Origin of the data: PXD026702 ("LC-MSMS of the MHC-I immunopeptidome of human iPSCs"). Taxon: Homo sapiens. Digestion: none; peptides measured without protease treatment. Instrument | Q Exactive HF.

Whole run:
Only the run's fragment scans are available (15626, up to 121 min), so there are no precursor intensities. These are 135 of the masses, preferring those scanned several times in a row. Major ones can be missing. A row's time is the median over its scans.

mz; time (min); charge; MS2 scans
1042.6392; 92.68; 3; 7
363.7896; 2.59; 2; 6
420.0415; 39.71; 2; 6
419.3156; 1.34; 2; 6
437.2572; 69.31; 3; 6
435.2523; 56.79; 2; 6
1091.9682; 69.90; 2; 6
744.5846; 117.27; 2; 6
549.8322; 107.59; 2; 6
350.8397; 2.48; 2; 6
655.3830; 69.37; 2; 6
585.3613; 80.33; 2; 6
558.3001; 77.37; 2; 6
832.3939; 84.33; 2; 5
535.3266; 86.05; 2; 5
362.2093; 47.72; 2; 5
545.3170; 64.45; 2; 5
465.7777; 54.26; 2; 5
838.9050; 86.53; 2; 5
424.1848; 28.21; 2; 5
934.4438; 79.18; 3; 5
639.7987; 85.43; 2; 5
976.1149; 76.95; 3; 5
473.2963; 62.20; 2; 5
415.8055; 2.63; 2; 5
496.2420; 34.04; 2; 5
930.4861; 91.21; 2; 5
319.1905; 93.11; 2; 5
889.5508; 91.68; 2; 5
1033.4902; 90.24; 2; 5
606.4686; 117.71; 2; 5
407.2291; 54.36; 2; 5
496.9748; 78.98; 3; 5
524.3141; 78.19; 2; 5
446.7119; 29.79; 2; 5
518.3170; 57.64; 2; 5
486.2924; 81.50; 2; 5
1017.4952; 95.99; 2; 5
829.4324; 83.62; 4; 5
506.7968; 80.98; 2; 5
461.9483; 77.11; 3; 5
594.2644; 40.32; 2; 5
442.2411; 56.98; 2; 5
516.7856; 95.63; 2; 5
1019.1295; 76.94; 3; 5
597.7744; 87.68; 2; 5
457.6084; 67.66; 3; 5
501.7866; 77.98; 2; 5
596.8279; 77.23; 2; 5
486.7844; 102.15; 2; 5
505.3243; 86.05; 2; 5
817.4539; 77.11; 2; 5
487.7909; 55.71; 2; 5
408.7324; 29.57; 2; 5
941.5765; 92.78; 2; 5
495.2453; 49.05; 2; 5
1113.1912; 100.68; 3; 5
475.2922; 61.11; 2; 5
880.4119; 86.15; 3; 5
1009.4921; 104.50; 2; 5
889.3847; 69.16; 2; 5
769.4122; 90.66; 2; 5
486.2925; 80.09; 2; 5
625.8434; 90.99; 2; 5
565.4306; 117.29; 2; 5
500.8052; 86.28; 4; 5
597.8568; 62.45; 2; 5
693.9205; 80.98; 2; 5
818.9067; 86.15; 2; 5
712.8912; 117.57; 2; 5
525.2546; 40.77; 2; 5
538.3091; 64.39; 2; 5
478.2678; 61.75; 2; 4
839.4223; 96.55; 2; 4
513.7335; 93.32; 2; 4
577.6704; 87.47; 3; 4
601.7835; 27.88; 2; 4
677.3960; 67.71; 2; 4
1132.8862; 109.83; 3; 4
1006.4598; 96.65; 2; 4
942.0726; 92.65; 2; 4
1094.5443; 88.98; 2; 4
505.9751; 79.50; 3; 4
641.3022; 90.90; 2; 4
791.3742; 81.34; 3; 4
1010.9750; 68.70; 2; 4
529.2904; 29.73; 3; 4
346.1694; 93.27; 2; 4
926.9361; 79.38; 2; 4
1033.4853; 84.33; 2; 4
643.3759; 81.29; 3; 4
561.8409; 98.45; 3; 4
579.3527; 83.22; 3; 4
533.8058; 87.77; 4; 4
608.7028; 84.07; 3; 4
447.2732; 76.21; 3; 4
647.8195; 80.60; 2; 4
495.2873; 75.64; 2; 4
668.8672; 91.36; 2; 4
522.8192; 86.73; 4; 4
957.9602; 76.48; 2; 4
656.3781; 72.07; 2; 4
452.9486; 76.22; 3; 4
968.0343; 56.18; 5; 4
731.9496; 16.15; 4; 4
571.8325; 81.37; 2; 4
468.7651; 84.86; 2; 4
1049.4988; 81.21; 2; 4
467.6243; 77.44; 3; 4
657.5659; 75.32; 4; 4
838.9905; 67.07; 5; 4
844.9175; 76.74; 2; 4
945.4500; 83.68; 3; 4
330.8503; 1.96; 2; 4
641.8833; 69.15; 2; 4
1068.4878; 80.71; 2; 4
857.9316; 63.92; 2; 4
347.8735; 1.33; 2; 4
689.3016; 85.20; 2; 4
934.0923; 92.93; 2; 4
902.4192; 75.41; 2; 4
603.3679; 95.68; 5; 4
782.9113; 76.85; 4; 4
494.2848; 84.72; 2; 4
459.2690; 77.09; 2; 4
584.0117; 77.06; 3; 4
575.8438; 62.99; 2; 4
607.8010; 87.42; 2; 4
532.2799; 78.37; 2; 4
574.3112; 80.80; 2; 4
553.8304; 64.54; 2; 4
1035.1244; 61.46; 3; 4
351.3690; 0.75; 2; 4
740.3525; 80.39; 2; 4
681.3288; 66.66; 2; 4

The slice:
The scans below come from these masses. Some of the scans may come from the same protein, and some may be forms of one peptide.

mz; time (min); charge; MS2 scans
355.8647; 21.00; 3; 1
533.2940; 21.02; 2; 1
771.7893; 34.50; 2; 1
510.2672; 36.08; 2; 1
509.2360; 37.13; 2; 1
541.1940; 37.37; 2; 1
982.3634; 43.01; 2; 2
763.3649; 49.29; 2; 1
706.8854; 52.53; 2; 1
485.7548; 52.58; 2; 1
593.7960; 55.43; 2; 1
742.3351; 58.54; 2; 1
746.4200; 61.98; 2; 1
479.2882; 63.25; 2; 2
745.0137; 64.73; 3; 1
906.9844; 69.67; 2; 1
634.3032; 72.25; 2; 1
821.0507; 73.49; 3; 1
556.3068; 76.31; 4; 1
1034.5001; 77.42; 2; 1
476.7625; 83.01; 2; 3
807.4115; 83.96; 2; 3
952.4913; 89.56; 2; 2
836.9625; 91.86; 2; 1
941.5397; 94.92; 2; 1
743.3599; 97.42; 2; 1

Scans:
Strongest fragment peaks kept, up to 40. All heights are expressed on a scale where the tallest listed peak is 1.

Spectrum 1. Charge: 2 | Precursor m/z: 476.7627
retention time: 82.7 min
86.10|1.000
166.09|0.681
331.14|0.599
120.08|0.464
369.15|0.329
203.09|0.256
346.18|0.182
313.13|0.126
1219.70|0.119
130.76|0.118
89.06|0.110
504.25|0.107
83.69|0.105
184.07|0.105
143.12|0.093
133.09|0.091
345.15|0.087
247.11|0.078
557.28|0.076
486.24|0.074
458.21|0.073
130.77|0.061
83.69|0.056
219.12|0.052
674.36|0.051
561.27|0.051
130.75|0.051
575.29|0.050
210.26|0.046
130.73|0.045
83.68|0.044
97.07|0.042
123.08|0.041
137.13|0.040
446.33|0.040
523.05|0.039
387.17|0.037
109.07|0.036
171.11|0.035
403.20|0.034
Ions assigned:
166.09	y(1)
247.11	b(2)
346.18	b(3)
504.25	b(5)
674.36	b(7)
486.24	b(5)-H2O
219.12	a(2)
143.12	int(IG-CO)
171.11	int(IG)
86.10	imm(L/I)
120.08	imm(F)
Interpretation: M(ox)VVSAIGIF
Assignment confidence: 0.95

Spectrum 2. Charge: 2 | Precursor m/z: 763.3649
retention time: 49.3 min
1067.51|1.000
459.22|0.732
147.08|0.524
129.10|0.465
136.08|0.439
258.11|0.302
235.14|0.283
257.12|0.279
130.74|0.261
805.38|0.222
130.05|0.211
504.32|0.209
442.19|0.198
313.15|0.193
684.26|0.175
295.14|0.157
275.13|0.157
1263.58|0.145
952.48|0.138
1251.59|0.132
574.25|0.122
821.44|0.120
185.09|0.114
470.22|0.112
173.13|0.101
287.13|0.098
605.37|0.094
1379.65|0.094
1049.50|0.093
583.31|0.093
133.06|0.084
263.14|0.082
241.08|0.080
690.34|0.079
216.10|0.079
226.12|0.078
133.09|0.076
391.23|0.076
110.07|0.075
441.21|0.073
Ions assigned:
147.08	y(1)
275.13	y(2)
459.22	y(4)
574.25	y(5)
1263.58	y(11)
263.14	b(2)
391.23	b(3)
504.32	b(4)
605.37	b(5)
821.44	b(7)
952.48	b(8)
1067.51	b(9)
1251.59	b(11)
1379.65	b(12)
130.05	y(1)-NH3
257.12	y(2)-H2O
258.11	y(2)-NH3
441.21	y(4)-H2O
442.19	y(4)-NH3
1049.50	b(9)-H2O
235.14	a(2)
185.09	int(PS)
216.10	int(SQ)
295.14	int(PSQ-H2O)
313.15	int(PSQ)
136.08	imm(Y)
Interpretation: YVKLTTDMDPSQQ
Assignment confidence: 0.99

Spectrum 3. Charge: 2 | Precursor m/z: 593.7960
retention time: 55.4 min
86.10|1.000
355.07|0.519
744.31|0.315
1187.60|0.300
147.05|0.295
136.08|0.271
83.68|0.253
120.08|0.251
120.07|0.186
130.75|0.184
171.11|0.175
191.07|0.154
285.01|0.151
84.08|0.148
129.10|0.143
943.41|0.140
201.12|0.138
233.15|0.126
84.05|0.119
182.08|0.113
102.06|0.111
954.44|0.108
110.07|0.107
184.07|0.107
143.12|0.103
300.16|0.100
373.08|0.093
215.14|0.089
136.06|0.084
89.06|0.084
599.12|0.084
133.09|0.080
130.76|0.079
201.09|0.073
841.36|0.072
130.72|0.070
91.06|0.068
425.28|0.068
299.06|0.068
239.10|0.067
Ions assigned:
120.07	y(1)
233.15	y(2)
171.11	b(2)
300.16	b(3)
744.31	b(7)
841.36	b(8)
954.44	b(9)
102.06	y(1)-H2O
215.14	y(2)-H2O
425.28	y(4)-H2O
143.12	a(2)
84.05	imm(E-H2O)
86.10	imm(L/I)
Interpretation: VAEAEDEPLLT
Assignment confidence: 0.99

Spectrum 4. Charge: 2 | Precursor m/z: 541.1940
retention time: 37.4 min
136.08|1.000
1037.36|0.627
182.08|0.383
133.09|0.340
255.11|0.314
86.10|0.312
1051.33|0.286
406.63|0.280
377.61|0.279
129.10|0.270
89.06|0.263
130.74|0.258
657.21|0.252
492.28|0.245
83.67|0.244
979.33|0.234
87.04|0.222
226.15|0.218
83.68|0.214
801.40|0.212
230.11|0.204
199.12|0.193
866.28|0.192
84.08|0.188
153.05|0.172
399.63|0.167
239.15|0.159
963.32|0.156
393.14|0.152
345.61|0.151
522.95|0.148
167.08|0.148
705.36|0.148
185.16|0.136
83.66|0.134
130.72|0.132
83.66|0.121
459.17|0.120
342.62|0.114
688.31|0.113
Ions assigned: none made
Interpretation: unknown

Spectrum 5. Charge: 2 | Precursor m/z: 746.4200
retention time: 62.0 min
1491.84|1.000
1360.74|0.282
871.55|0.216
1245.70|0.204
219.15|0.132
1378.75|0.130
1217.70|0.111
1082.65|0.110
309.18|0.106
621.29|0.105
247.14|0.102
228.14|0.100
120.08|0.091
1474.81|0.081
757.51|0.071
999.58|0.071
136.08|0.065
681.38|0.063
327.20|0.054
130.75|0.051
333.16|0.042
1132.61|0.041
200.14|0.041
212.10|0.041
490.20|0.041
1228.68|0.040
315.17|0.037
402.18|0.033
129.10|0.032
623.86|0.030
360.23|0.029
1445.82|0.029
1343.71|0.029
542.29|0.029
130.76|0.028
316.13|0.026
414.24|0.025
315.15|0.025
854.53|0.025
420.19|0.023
Ions assigned:
621.29	y(5)
1132.61	y(9)
247.14	b(2)
360.23	b(3)
757.51	b(6)
871.55	b(7)
1082.65	b(9)
1360.74	b(11)
854.53	b(7)-NH3
1228.68	b(10)-NH3
1343.71	b(11)-NH3
219.15	a(2)
1491.84	precursor
212.10	int(NP)
490.20	int(PNYD)
120.08	imm(F)
136.08	imm(Y)
Interpretation: FVILRKNPNYDL
Assignment confidence: 0.99

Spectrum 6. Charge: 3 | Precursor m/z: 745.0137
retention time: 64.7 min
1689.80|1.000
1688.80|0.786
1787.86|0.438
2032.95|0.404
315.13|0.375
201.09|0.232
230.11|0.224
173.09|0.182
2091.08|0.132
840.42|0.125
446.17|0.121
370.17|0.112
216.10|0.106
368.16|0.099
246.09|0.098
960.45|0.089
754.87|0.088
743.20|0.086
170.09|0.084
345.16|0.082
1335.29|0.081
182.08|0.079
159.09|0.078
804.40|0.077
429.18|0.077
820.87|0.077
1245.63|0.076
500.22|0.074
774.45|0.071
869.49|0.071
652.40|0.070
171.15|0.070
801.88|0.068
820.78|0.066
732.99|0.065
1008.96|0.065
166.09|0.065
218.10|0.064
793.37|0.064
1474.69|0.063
Ions assigned:
182.08	y(1)
368.16	y(2)
840.42	y(6)
1688.80	y(14)
1787.86	y(15)
2032.95	y(17)
201.09	b(2)
315.13	b(3)
446.17	b(4)
173.09	a(2)
216.10	int(SQ)
218.10	int(NM-CO)
246.09	int(NM)
345.16	int(NMV)
159.09	imm(W)
1689.80	y(14) isotope
Interpretation: AENMVSQNDGSFISKKEWY
Assignment confidence: 0.90

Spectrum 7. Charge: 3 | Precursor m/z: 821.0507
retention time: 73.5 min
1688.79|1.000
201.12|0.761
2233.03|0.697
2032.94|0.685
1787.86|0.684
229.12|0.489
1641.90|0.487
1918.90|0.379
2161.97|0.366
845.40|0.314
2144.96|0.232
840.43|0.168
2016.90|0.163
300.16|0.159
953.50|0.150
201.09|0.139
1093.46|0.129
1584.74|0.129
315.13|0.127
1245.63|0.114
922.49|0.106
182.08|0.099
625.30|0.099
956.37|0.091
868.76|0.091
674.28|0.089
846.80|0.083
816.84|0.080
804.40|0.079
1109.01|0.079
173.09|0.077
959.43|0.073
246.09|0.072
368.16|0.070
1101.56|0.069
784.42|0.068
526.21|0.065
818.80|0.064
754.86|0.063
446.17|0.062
Relative to scan 6, this peptide measures about 228.11 Da heavier. Shared peaks include scan 6's y(1), y(2), y(6), y(14), y(15) and y(17). Shifted by that mass: scan 6's b(4) to 674.28 (b(6) here).
Ions assigned:
182.08	y(1)
368.16	y(2)
625.30	y(4)
840.43	y(6)
953.50	y(7)
1688.79	y(14)
1787.86	y(15)
1918.90	y(16)
2032.94	y(17)
2161.97	y(18)
2233.03	y(19)
229.12	b(2)
300.16	b(3)
674.28	b(6)
1584.74	y(13)-NH3
2144.96	y(18)-NH3
526.21	b(5)-NH3
201.12	a(2)
173.09	int(AE-CO)
201.09	int(AE)
246.09	int(NM)
315.13	int(AEN)
446.17	int(AENM)
Interpretation: DLAENMVSQNDGSFISKKEWY
Assignment confidence: 0.99

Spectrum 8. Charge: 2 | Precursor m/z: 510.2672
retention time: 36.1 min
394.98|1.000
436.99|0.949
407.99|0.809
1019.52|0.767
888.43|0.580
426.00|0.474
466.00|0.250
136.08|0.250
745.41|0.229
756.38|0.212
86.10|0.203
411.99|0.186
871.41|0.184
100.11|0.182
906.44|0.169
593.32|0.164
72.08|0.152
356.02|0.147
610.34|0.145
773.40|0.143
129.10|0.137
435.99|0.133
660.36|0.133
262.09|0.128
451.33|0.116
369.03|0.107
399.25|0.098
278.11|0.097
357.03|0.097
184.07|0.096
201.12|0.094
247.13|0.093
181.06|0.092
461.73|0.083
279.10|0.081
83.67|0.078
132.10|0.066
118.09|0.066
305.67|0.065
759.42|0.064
Compared with scan 5, the neutral mass is about 472.31 Da lighter. Shifted by that mass: scan 5's b(7) to 399.25 (b(3) here), b(9) to 610.34 (b(5) here), b(11) to 888.43 (b(7) here).
Ions assigned:
132.10	y(1)
247.13	y(2)
399.25	b(3)
610.34	b(5)
305.67	b(5)++
773.40	b(6)
888.43	b(7)
593.32	b(5)-NH3
756.38	b(6)-NH3
871.41	b(7)-NH3
745.41	a(6)
1019.52	precursor
86.10	imm(L/I)
136.08	imm(Y)
Interpretation: RKNPNYDL
Assignment confidence: 0.75

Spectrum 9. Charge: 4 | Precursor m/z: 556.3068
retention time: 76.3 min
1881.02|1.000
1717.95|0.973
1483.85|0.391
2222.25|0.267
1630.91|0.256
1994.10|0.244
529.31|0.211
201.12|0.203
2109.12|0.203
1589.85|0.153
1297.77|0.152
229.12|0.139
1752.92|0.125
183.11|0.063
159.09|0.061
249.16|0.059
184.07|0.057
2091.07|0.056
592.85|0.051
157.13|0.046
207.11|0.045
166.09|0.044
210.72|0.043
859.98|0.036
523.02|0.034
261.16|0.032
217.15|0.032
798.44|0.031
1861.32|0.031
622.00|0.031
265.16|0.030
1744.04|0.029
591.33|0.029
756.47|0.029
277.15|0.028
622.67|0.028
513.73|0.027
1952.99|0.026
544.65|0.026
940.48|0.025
Ions assigned:
2109.12	y(19)
229.12	b(2)
1881.02	b(17)
1994.10	b(18)
201.12	a(2)
Interpretation: IDLVHKVISTDLSIADC(cam)LLP
Assignment confidence: 0.60

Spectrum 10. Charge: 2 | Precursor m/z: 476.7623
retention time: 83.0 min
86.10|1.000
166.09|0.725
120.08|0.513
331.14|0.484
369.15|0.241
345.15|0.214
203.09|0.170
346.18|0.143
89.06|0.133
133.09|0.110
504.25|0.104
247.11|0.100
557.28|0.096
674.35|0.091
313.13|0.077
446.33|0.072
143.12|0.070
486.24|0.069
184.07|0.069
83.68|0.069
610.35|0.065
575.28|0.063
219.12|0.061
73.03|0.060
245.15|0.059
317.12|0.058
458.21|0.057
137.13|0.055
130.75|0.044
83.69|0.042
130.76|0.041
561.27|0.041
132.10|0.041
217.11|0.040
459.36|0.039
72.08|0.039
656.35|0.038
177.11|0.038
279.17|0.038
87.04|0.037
The same precursor as scan 1 and at about the same time. The peaks in common include that scan's b(2), b(3), b(5), b(7) and y(1).
Ions assigned:
166.09	y(1)
279.17	y(2)
247.11	b(2)
346.18	b(3)
504.25	b(5)
674.35	b(7)
486.24	b(5)-H2O
610.35	b(7)-CH4SO
656.35	b(7)-H2O
219.12	a(2)
72.08	imm(V)
86.10	imm(L/I)
120.08	imm(F)
Interpretation: M(ox)VVSAIGIF
Assignment confidence: 0.98

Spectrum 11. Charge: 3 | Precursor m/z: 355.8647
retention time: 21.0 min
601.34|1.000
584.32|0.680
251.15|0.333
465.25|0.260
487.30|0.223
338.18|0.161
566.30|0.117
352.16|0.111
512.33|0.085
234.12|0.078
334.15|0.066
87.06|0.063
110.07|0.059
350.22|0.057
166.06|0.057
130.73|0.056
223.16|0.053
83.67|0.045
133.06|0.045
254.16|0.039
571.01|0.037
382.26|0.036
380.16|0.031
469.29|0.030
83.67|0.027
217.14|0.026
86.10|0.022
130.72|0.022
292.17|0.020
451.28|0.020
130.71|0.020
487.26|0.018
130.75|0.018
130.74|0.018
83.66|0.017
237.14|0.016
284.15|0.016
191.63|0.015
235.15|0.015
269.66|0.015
Ions assigned:
133.06	y(1)
601.34	y(5)
251.15	b(2)
350.22	b(3)
465.25	b(4)
487.26	y(4)-NH3
584.32	y(5)-NH3
292.17	y(5)-H2O++
223.16	a(2)
237.14	int(HV)
254.16	int(PR)
352.16	int(HVD)
382.26	int(PRK)
469.29	int(PRKS)
86.10	imm(L/I)
87.06	imm(N)
110.07	imm(H)
Interpretation: LHVDPRKSN
Assignment confidence: 0.95

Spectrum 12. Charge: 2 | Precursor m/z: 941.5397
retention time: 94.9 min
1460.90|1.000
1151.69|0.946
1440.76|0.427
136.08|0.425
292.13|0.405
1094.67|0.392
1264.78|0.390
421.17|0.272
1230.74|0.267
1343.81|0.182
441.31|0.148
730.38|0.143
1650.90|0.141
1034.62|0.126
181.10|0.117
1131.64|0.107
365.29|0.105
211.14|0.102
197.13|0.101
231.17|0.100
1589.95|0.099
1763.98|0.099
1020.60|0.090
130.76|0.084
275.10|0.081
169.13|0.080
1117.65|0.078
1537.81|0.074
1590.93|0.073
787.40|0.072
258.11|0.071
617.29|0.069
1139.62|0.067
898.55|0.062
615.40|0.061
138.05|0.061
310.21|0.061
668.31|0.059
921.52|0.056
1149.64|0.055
Ions assigned: none made
Interpretation: unidentified

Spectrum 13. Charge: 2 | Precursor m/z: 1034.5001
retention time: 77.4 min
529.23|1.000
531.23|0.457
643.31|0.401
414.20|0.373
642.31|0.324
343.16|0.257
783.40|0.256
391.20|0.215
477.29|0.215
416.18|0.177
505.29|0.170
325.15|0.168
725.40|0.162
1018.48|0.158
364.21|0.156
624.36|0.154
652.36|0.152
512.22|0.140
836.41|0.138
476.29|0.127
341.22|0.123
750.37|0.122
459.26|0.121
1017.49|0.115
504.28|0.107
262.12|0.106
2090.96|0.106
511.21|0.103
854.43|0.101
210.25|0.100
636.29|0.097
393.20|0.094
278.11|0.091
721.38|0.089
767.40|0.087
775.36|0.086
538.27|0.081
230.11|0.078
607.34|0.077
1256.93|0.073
Ions assigned: none made
Interpretation: none found

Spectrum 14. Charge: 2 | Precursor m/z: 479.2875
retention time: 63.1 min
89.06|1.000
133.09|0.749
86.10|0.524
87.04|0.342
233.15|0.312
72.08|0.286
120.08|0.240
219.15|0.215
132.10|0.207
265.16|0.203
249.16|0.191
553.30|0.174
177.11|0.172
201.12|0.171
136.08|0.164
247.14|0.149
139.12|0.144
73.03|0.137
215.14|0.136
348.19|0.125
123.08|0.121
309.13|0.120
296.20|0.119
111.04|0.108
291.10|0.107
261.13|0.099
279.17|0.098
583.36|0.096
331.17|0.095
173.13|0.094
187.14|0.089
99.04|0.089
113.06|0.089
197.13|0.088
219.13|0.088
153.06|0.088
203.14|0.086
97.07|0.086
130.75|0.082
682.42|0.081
Ions assigned: none made
Interpretation: no reliable match

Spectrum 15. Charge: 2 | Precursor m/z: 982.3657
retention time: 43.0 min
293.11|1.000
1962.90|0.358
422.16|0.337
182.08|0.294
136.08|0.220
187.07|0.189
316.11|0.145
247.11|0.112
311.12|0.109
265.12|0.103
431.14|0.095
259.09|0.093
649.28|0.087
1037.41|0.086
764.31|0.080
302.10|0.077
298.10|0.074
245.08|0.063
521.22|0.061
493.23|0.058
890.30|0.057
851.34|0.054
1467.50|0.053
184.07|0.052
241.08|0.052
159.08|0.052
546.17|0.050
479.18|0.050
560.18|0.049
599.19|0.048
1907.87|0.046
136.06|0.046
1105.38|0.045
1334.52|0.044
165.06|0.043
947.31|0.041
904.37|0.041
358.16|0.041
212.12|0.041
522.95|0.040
Ions assigned:
182.08	y(1)
311.12	y(2)
293.11	b(2)
422.16	b(3)
521.22	b(4)
649.28	b(6)
764.31	b(7)
851.34	b(8)
1037.41	b(10)
479.18	y(4)-H2O
904.37	b(9)-H2O
265.12	a(2)
493.23	a(4)
159.08	int(SA)
187.07	int(AD)
241.08	int(EE-H2O)
245.08	int(ED)
259.09	int(EE)
298.10	int(EGE-H2O)
302.10	int(DGE)
316.11	int(EGE)
358.16	int(EEV)
431.14	int(GEDE)
136.08	imm(Y)
Interpretation: YEEVGADSADGEDEGEEY
Assignment confidence: 0.99

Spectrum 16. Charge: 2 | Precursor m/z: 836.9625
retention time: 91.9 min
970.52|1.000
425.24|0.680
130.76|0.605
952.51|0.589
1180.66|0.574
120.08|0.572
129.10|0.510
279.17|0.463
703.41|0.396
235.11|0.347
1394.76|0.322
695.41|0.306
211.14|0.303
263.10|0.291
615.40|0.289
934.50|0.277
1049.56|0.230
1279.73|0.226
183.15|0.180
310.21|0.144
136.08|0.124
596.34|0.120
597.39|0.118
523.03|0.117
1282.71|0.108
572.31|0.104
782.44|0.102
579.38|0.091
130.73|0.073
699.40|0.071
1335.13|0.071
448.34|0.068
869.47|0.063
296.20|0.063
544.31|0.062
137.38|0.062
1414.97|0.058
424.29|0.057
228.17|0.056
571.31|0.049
Ions assigned:
279.17	y(2)
703.41	y(6)
596.34	b(6)
695.41	b(7)
782.44	b(8)
869.47	b(9)
970.52	b(10)
1180.66	b(12)
1279.73	b(13)
1394.76	b(14)
952.51	b(10)-H2O
1049.56	b(11)-H2O
183.15	int(PL-CO)
211.14	int(PL)
228.17	int(VK)
235.11	int(DF-CO)
263.10	int(DF)
296.20	int(PVV)
310.21	int(PLV)
424.29	int(VKPV)
425.24	int(PLVD)
571.31	int(PVVSST)
572.31	int(PLVDF)
120.08	imm(F)
Interpretation: GDVKPVVSSTPLVDFL
Assignment confidence: 0.99

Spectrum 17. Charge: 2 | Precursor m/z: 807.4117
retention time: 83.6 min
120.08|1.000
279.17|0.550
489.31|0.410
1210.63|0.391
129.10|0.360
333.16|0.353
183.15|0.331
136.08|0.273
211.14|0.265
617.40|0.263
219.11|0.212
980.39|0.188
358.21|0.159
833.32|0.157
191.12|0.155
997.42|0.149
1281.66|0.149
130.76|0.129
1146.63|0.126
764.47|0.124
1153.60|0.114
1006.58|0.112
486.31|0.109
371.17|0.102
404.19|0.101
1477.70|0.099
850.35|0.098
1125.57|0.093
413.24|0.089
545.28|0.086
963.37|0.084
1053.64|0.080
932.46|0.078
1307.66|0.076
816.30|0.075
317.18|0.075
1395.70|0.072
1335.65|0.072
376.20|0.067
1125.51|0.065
Ions assigned:
279.17	y(2)
489.31	y(4)
617.40	y(5)
764.47	y(6)
1006.58	y(8)
1153.60	y(9)
1210.63	y(10)
1281.66	y(11)
1395.70	y(12)
219.11	b(2)
333.16	b(3)
404.19	b(4)
850.35	b(8)
997.42	b(9)
1125.51	b(10)
1335.65	b(12)
1146.63	y(10)-CH4SO
833.32	b(8)-NH3
980.39	b(9)-NH3
191.12	a(2)
376.20	a(4)
1307.66	a(12)
183.15	int(PI-CO)
211.14	int(PI)
358.21	int(PIF)
486.31	int(FKPI)
120.08	imm(F)
Interpretation: FANAGM(ox)NQFKPIFL
Assignment confidence: 0.99

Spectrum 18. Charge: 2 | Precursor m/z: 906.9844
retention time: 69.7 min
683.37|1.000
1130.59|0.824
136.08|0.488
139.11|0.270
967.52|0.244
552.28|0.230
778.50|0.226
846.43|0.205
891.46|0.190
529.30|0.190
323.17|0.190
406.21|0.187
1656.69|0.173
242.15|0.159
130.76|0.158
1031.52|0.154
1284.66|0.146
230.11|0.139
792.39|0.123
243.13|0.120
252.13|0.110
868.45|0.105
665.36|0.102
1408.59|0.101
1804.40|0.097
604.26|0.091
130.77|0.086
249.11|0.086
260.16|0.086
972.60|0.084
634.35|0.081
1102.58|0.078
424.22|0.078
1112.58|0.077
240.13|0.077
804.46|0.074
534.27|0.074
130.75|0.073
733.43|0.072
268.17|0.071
Ions assigned:
260.16	y(2)
529.30	y(5)
683.37	y(7)
846.43	y(8)
268.17	b(3)
634.35	b(7)
733.43	b(8)
804.46	b(9)
967.52	b(10)
1130.59	b(11)
1284.66	b(13)
242.15	y(2)-H2O
243.13	y(2)-NH3
665.36	y(7)-H2O
1112.58	b(11)-H2O
230.11	int(TQ)
240.13	int(PAA)
252.13	int(PGP)
323.17	int(PGPA)
424.22	int(PGPAT)
552.28	int(PGPATQ)
136.08	imm(Y)
Interpretation: VPAAPTPVAYYPGPATQL
Assignment confidence: 0.90

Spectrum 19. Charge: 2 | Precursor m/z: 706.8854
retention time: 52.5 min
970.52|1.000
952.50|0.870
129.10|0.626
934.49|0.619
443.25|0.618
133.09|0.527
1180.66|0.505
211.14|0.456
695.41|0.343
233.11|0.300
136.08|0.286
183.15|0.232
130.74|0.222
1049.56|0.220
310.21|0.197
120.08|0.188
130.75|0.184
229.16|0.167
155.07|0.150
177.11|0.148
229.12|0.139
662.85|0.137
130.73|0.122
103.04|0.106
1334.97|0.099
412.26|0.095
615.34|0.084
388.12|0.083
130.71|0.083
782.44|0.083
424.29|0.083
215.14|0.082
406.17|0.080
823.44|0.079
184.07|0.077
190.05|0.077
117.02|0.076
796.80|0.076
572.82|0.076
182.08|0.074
Compared with scan 16, this peptide measures about 260.15 Da lighter. Shared peaks include scan 16's b(7), b(8), b(10) and b(12). Shifted by that mass: that scan's y(6) to 443.25 (y(4) here).
Ions assigned:
233.11	y(2)
443.25	y(4)
695.41	b(7)
782.44	b(8)
970.52	b(10)
1180.66	b(12)
952.50	b(10)-H2O
1049.56	b(11)-H2O
183.15	int(PL-CO)
211.14	int(PL)
310.21	int(PLV)
424.29	int(VKPV)
Interpretation: GDVKPVVSSTPLVD
Assignment confidence: 0.90

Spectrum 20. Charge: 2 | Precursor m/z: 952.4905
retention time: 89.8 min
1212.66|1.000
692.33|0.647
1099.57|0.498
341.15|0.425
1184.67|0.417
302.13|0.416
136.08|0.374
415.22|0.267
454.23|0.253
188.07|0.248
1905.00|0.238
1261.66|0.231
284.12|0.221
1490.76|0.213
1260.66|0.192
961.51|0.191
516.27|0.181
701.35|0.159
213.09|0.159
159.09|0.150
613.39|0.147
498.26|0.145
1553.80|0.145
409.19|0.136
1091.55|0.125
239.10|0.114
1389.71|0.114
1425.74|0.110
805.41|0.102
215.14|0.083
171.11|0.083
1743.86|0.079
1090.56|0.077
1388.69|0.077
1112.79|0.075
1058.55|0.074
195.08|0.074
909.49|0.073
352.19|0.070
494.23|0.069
Ions assigned: none made
Interpretation: no reliable match

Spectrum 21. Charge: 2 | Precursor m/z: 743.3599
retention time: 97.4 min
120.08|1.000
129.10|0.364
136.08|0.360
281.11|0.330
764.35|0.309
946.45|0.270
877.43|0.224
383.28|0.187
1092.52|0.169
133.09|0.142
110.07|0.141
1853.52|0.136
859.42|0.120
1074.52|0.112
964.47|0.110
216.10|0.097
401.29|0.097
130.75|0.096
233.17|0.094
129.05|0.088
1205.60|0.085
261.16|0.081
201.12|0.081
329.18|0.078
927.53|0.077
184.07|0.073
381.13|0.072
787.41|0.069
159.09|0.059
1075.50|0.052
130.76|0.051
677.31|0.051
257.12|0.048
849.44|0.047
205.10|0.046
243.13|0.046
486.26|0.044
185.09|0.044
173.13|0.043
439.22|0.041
Ions assigned:
281.11	y(2)
185.09	b(2)
486.26	b(5)
764.35	b(7)
877.43	b(8)
964.47	b(9)
1092.52	b(10)
1205.60	b(11)
859.42	b(8)-H2O
946.45	b(9)-H2O
1074.52	b(10)-H2O
1075.50	b(10)-NH3
849.44	a(8)
173.13	int(SI-CO)
201.12	int(SI)
216.10	int(SQ)
233.17	int(LF-CO)
261.16	int(LF)
329.18	int(ISQ)
677.31	int(PSITYD)
120.08	imm(F)
136.08	imm(Y)
Interpretation: SPSITYDISQLFD
Assignment confidence: 0.99

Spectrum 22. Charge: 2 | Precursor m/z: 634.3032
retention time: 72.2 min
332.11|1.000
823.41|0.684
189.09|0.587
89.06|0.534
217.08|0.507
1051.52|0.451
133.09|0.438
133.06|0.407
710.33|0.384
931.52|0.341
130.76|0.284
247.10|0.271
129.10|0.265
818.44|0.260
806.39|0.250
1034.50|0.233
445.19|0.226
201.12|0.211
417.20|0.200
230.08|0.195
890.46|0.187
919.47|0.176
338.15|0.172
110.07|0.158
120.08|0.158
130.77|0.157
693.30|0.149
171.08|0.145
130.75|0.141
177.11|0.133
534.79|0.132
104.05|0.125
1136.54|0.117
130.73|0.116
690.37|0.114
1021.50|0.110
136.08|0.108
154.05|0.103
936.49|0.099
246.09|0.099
Ions assigned:
133.06	y(1)
247.10	y(2)
710.33	y(6)
823.41	y(7)
936.49	y(8)
1051.52	y(9)
217.08	b(2)
332.11	b(3)
445.19	b(4)
890.46	b(8)
1021.50	b(9)
230.08	y(2)-NH3
693.30	y(6)-NH3
806.39	y(7)-NH3
919.47	y(8)-NH3
1034.50	y(9)-NH3
189.09	a(2)
417.20	a(4)
246.09	int(MN)
104.05	imm(M)
120.08	imm(F)
Interpretation: SEDILKGFMNN
Assignment confidence: 0.99

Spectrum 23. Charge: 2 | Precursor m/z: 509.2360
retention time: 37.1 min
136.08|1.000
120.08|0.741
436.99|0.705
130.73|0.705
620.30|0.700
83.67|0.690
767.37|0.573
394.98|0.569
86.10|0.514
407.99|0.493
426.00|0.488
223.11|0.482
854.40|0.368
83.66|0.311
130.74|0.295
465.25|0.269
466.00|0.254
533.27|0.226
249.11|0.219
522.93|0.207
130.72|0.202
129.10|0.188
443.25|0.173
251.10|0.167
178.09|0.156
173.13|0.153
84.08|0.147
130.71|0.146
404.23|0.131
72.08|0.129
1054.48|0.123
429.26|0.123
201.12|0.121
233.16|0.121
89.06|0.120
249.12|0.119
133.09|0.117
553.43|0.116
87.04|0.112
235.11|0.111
Ions assigned:
404.23	y(3)
533.27	y(4)
620.30	y(5)
767.37	y(6)
854.40	y(7)
251.10	b(2)
223.11	a(2)
120.08	imm(F)
136.08	imm(Y)
Interpretation: YSFSEQTR
Assignment confidence: 0.99

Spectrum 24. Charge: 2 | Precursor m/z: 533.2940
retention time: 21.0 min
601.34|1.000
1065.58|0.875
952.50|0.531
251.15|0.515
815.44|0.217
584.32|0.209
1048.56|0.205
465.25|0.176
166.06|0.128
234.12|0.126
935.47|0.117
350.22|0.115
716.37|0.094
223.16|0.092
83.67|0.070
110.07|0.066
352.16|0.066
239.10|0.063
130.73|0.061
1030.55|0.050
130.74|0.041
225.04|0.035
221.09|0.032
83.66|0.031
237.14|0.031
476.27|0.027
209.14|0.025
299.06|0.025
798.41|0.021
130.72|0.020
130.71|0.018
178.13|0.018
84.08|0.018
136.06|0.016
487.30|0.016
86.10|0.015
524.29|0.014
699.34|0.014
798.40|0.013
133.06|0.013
Same neutral mass as scan 11, at another charge and at about the same time. Recurring here: scan 11's b(2), b(3), b(4), y(1) and y(5).
Ions assigned:
133.06	y(1)
601.34	y(5)
716.37	y(6)
815.44	y(7)
952.50	y(8)
251.15	b(2)
350.22	b(3)
465.25	b(4)
584.32	y(5)-NH3
699.34	y(6)-NH3
798.41	y(7)-NH3
935.47	y(8)-NH3
223.16	a(2)
524.29	precursor-H2O++
1065.58	precursor
209.14	int(HV-CO)
237.14	int(HV)
352.16	int(HVD)
84.08	imm(K-NH3)
86.10	imm(L/I)
110.07	imm(H)
Interpretation: LHVDPRKSN
Assignment confidence: 0.99

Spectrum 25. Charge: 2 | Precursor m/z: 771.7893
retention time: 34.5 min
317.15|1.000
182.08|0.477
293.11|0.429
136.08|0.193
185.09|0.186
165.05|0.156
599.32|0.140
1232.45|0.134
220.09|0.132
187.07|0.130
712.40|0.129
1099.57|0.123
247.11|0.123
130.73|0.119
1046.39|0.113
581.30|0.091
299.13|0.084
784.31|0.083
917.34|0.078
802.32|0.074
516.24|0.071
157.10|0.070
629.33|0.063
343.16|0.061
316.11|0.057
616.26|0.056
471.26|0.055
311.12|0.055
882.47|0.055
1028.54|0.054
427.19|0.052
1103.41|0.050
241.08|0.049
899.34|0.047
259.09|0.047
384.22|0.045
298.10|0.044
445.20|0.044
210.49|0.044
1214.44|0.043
Relative to scan 15, this peptide measures about 421.15 Da lighter. The peaks in common include scan 15's y(1) and y(2). Shifted by that mass: scan 15's b(7) to 343.16 (b(4) here), b(10) to 616.26 (b(7) here).
Ions assigned:
182.08	y(1)
311.12	y(2)
157.10	b(2)
343.16	b(4)
616.26	b(7)
802.32	b(9)
917.34	b(10)
1046.39	b(11)
1103.41	b(12)
1232.45	b(13)
293.11	y(2)-H2O
784.31	b(9)-H2O
899.34	b(10)-H2O
1214.44	b(13)-H2O
298.10	int(EGE-H2O)
316.11	int(EGE)
136.08	imm(Y)
Interpretation: VGADSADGEDEGEEY
Assignment confidence: 0.99
Further peaks fit a co-eluting peptide: ISQAAQLSTQAQPSN [z=2] - y(2) 220.09, y(3) 317.15, y(4) 445.20, b(5) 471.26, y(5) 516.24, b(6) 599.32, b(7) 712.40, b(10) 1028.54, b(11) 1099.57

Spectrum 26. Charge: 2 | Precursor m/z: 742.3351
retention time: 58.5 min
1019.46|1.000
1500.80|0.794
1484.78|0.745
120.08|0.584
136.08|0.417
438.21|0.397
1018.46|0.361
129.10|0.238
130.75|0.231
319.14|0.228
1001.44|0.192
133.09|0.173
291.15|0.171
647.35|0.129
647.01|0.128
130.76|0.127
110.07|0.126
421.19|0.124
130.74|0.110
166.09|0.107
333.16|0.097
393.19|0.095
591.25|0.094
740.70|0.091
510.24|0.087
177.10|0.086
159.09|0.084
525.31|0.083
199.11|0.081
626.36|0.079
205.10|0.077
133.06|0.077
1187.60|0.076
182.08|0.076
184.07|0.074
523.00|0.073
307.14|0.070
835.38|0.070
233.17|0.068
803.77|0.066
Ions assigned:
133.06	y(1)
591.25	y(5)
1018.46	y(10)
205.10	b(2)
319.14	b(4)
1001.44	y(10)-NH3
177.10	a(2)
291.15	a(4)
110.07	imm(H)
120.08	imm(F)
Interpretation: FGGGFPSGSVHSFSN
Assignment confidence: 0.90

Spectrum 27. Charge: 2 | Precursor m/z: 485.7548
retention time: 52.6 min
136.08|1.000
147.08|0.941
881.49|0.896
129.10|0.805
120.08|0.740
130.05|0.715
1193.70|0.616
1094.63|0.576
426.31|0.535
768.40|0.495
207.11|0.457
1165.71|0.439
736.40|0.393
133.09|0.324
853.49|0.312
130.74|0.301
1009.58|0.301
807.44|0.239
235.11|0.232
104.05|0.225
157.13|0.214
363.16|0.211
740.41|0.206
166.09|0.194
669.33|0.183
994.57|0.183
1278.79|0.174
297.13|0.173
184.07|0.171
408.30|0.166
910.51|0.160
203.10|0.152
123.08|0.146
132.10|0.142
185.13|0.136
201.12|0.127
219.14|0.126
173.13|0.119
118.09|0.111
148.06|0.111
Ions assigned:
166.09	y(1)
736.40	y(7)
807.44	y(8)
235.11	b(2)
207.11	a(2)
120.08	imm(F)
136.08	imm(Y)
Interpretation: YANGKLTGF
Assignment confidence: 0.65
Close rivals: YANAKIYQ (0.10)
Different peptides fit this precursor.

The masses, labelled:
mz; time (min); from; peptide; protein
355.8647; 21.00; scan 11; LHVDPRKSN; TMPO
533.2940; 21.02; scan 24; LHVDPRKSN; TMPO
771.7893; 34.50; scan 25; VGADSADGEDEGEEY; TUBA1C
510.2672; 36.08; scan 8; RKNPNYDL (uncertain); PSMD2, if the peptide is right
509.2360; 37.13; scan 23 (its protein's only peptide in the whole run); YSFSEQTR; SMAD2 (rests on one peptide)
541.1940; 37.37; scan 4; no label; -
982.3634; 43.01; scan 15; YEEVGADSADGEDEGEEY; TUBA1C
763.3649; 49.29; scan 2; YVKLTTDMDPSQQ; ITSN1
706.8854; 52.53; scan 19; GDVKPVVSSTPLVD; TAF10
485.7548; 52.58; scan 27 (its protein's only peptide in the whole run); YANGKLTGF (uncertain); CCDC34, if the peptide is right (rests on one peptide)
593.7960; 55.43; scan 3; VAEAEDEPLLT; LRP10
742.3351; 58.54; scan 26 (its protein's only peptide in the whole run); FGGGFPSGSVHSFSN; DNAJB14 (rests on one peptide)
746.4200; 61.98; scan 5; FVILRKNPNYDL; PSMD2
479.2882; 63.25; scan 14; no label; -
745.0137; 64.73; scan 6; AENMVSQNDGSFISKKEWY; NECTIN1
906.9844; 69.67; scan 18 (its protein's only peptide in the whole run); VPAAPTPVAYYPGPATQL; ESRP2 (rests on one peptide)
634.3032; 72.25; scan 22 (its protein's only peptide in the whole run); SEDILKGFMNN; NRBF2 (rests on one peptide)
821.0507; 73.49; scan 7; DLAENMVSQNDGSFISKKEWY; NECTIN1
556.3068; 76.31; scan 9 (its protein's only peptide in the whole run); IDLVHKVISTDLSIADC(cam)LLP (uncertain); NUP188, if the peptide is right (rests on one peptide)
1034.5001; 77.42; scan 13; no label; -
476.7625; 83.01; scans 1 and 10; M(ox)VVSAIGIF; RRBP1
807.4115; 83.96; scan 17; FANAGM(ox)NQFKPIFL; AARS1
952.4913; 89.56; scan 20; no label; -
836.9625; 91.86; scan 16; GDVKPVVSSTPLVDFL; TAF10
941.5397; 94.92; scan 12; no label; -
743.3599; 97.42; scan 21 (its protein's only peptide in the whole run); SPSITYDISQLFD; ERH (rests on one peptide)

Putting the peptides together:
- Scans 6 and 7: 2 peptides of Nectin-1 (NECTIN1, Q15223). These scans cover residues 496-516 of its 517 residues.
- Scans 15 and 25: 2 peptides of Tubulin alpha-1C chain (TUBA1C, Q9BQE3). These scans cover residues 432-449 of its 449 residues.
- Scans 16 and 19: 2 peptides of Transcription initiation factor TFIID subunit 10 (TAF10, Q12962). These scans cover residues 105-120 of its 218 residues.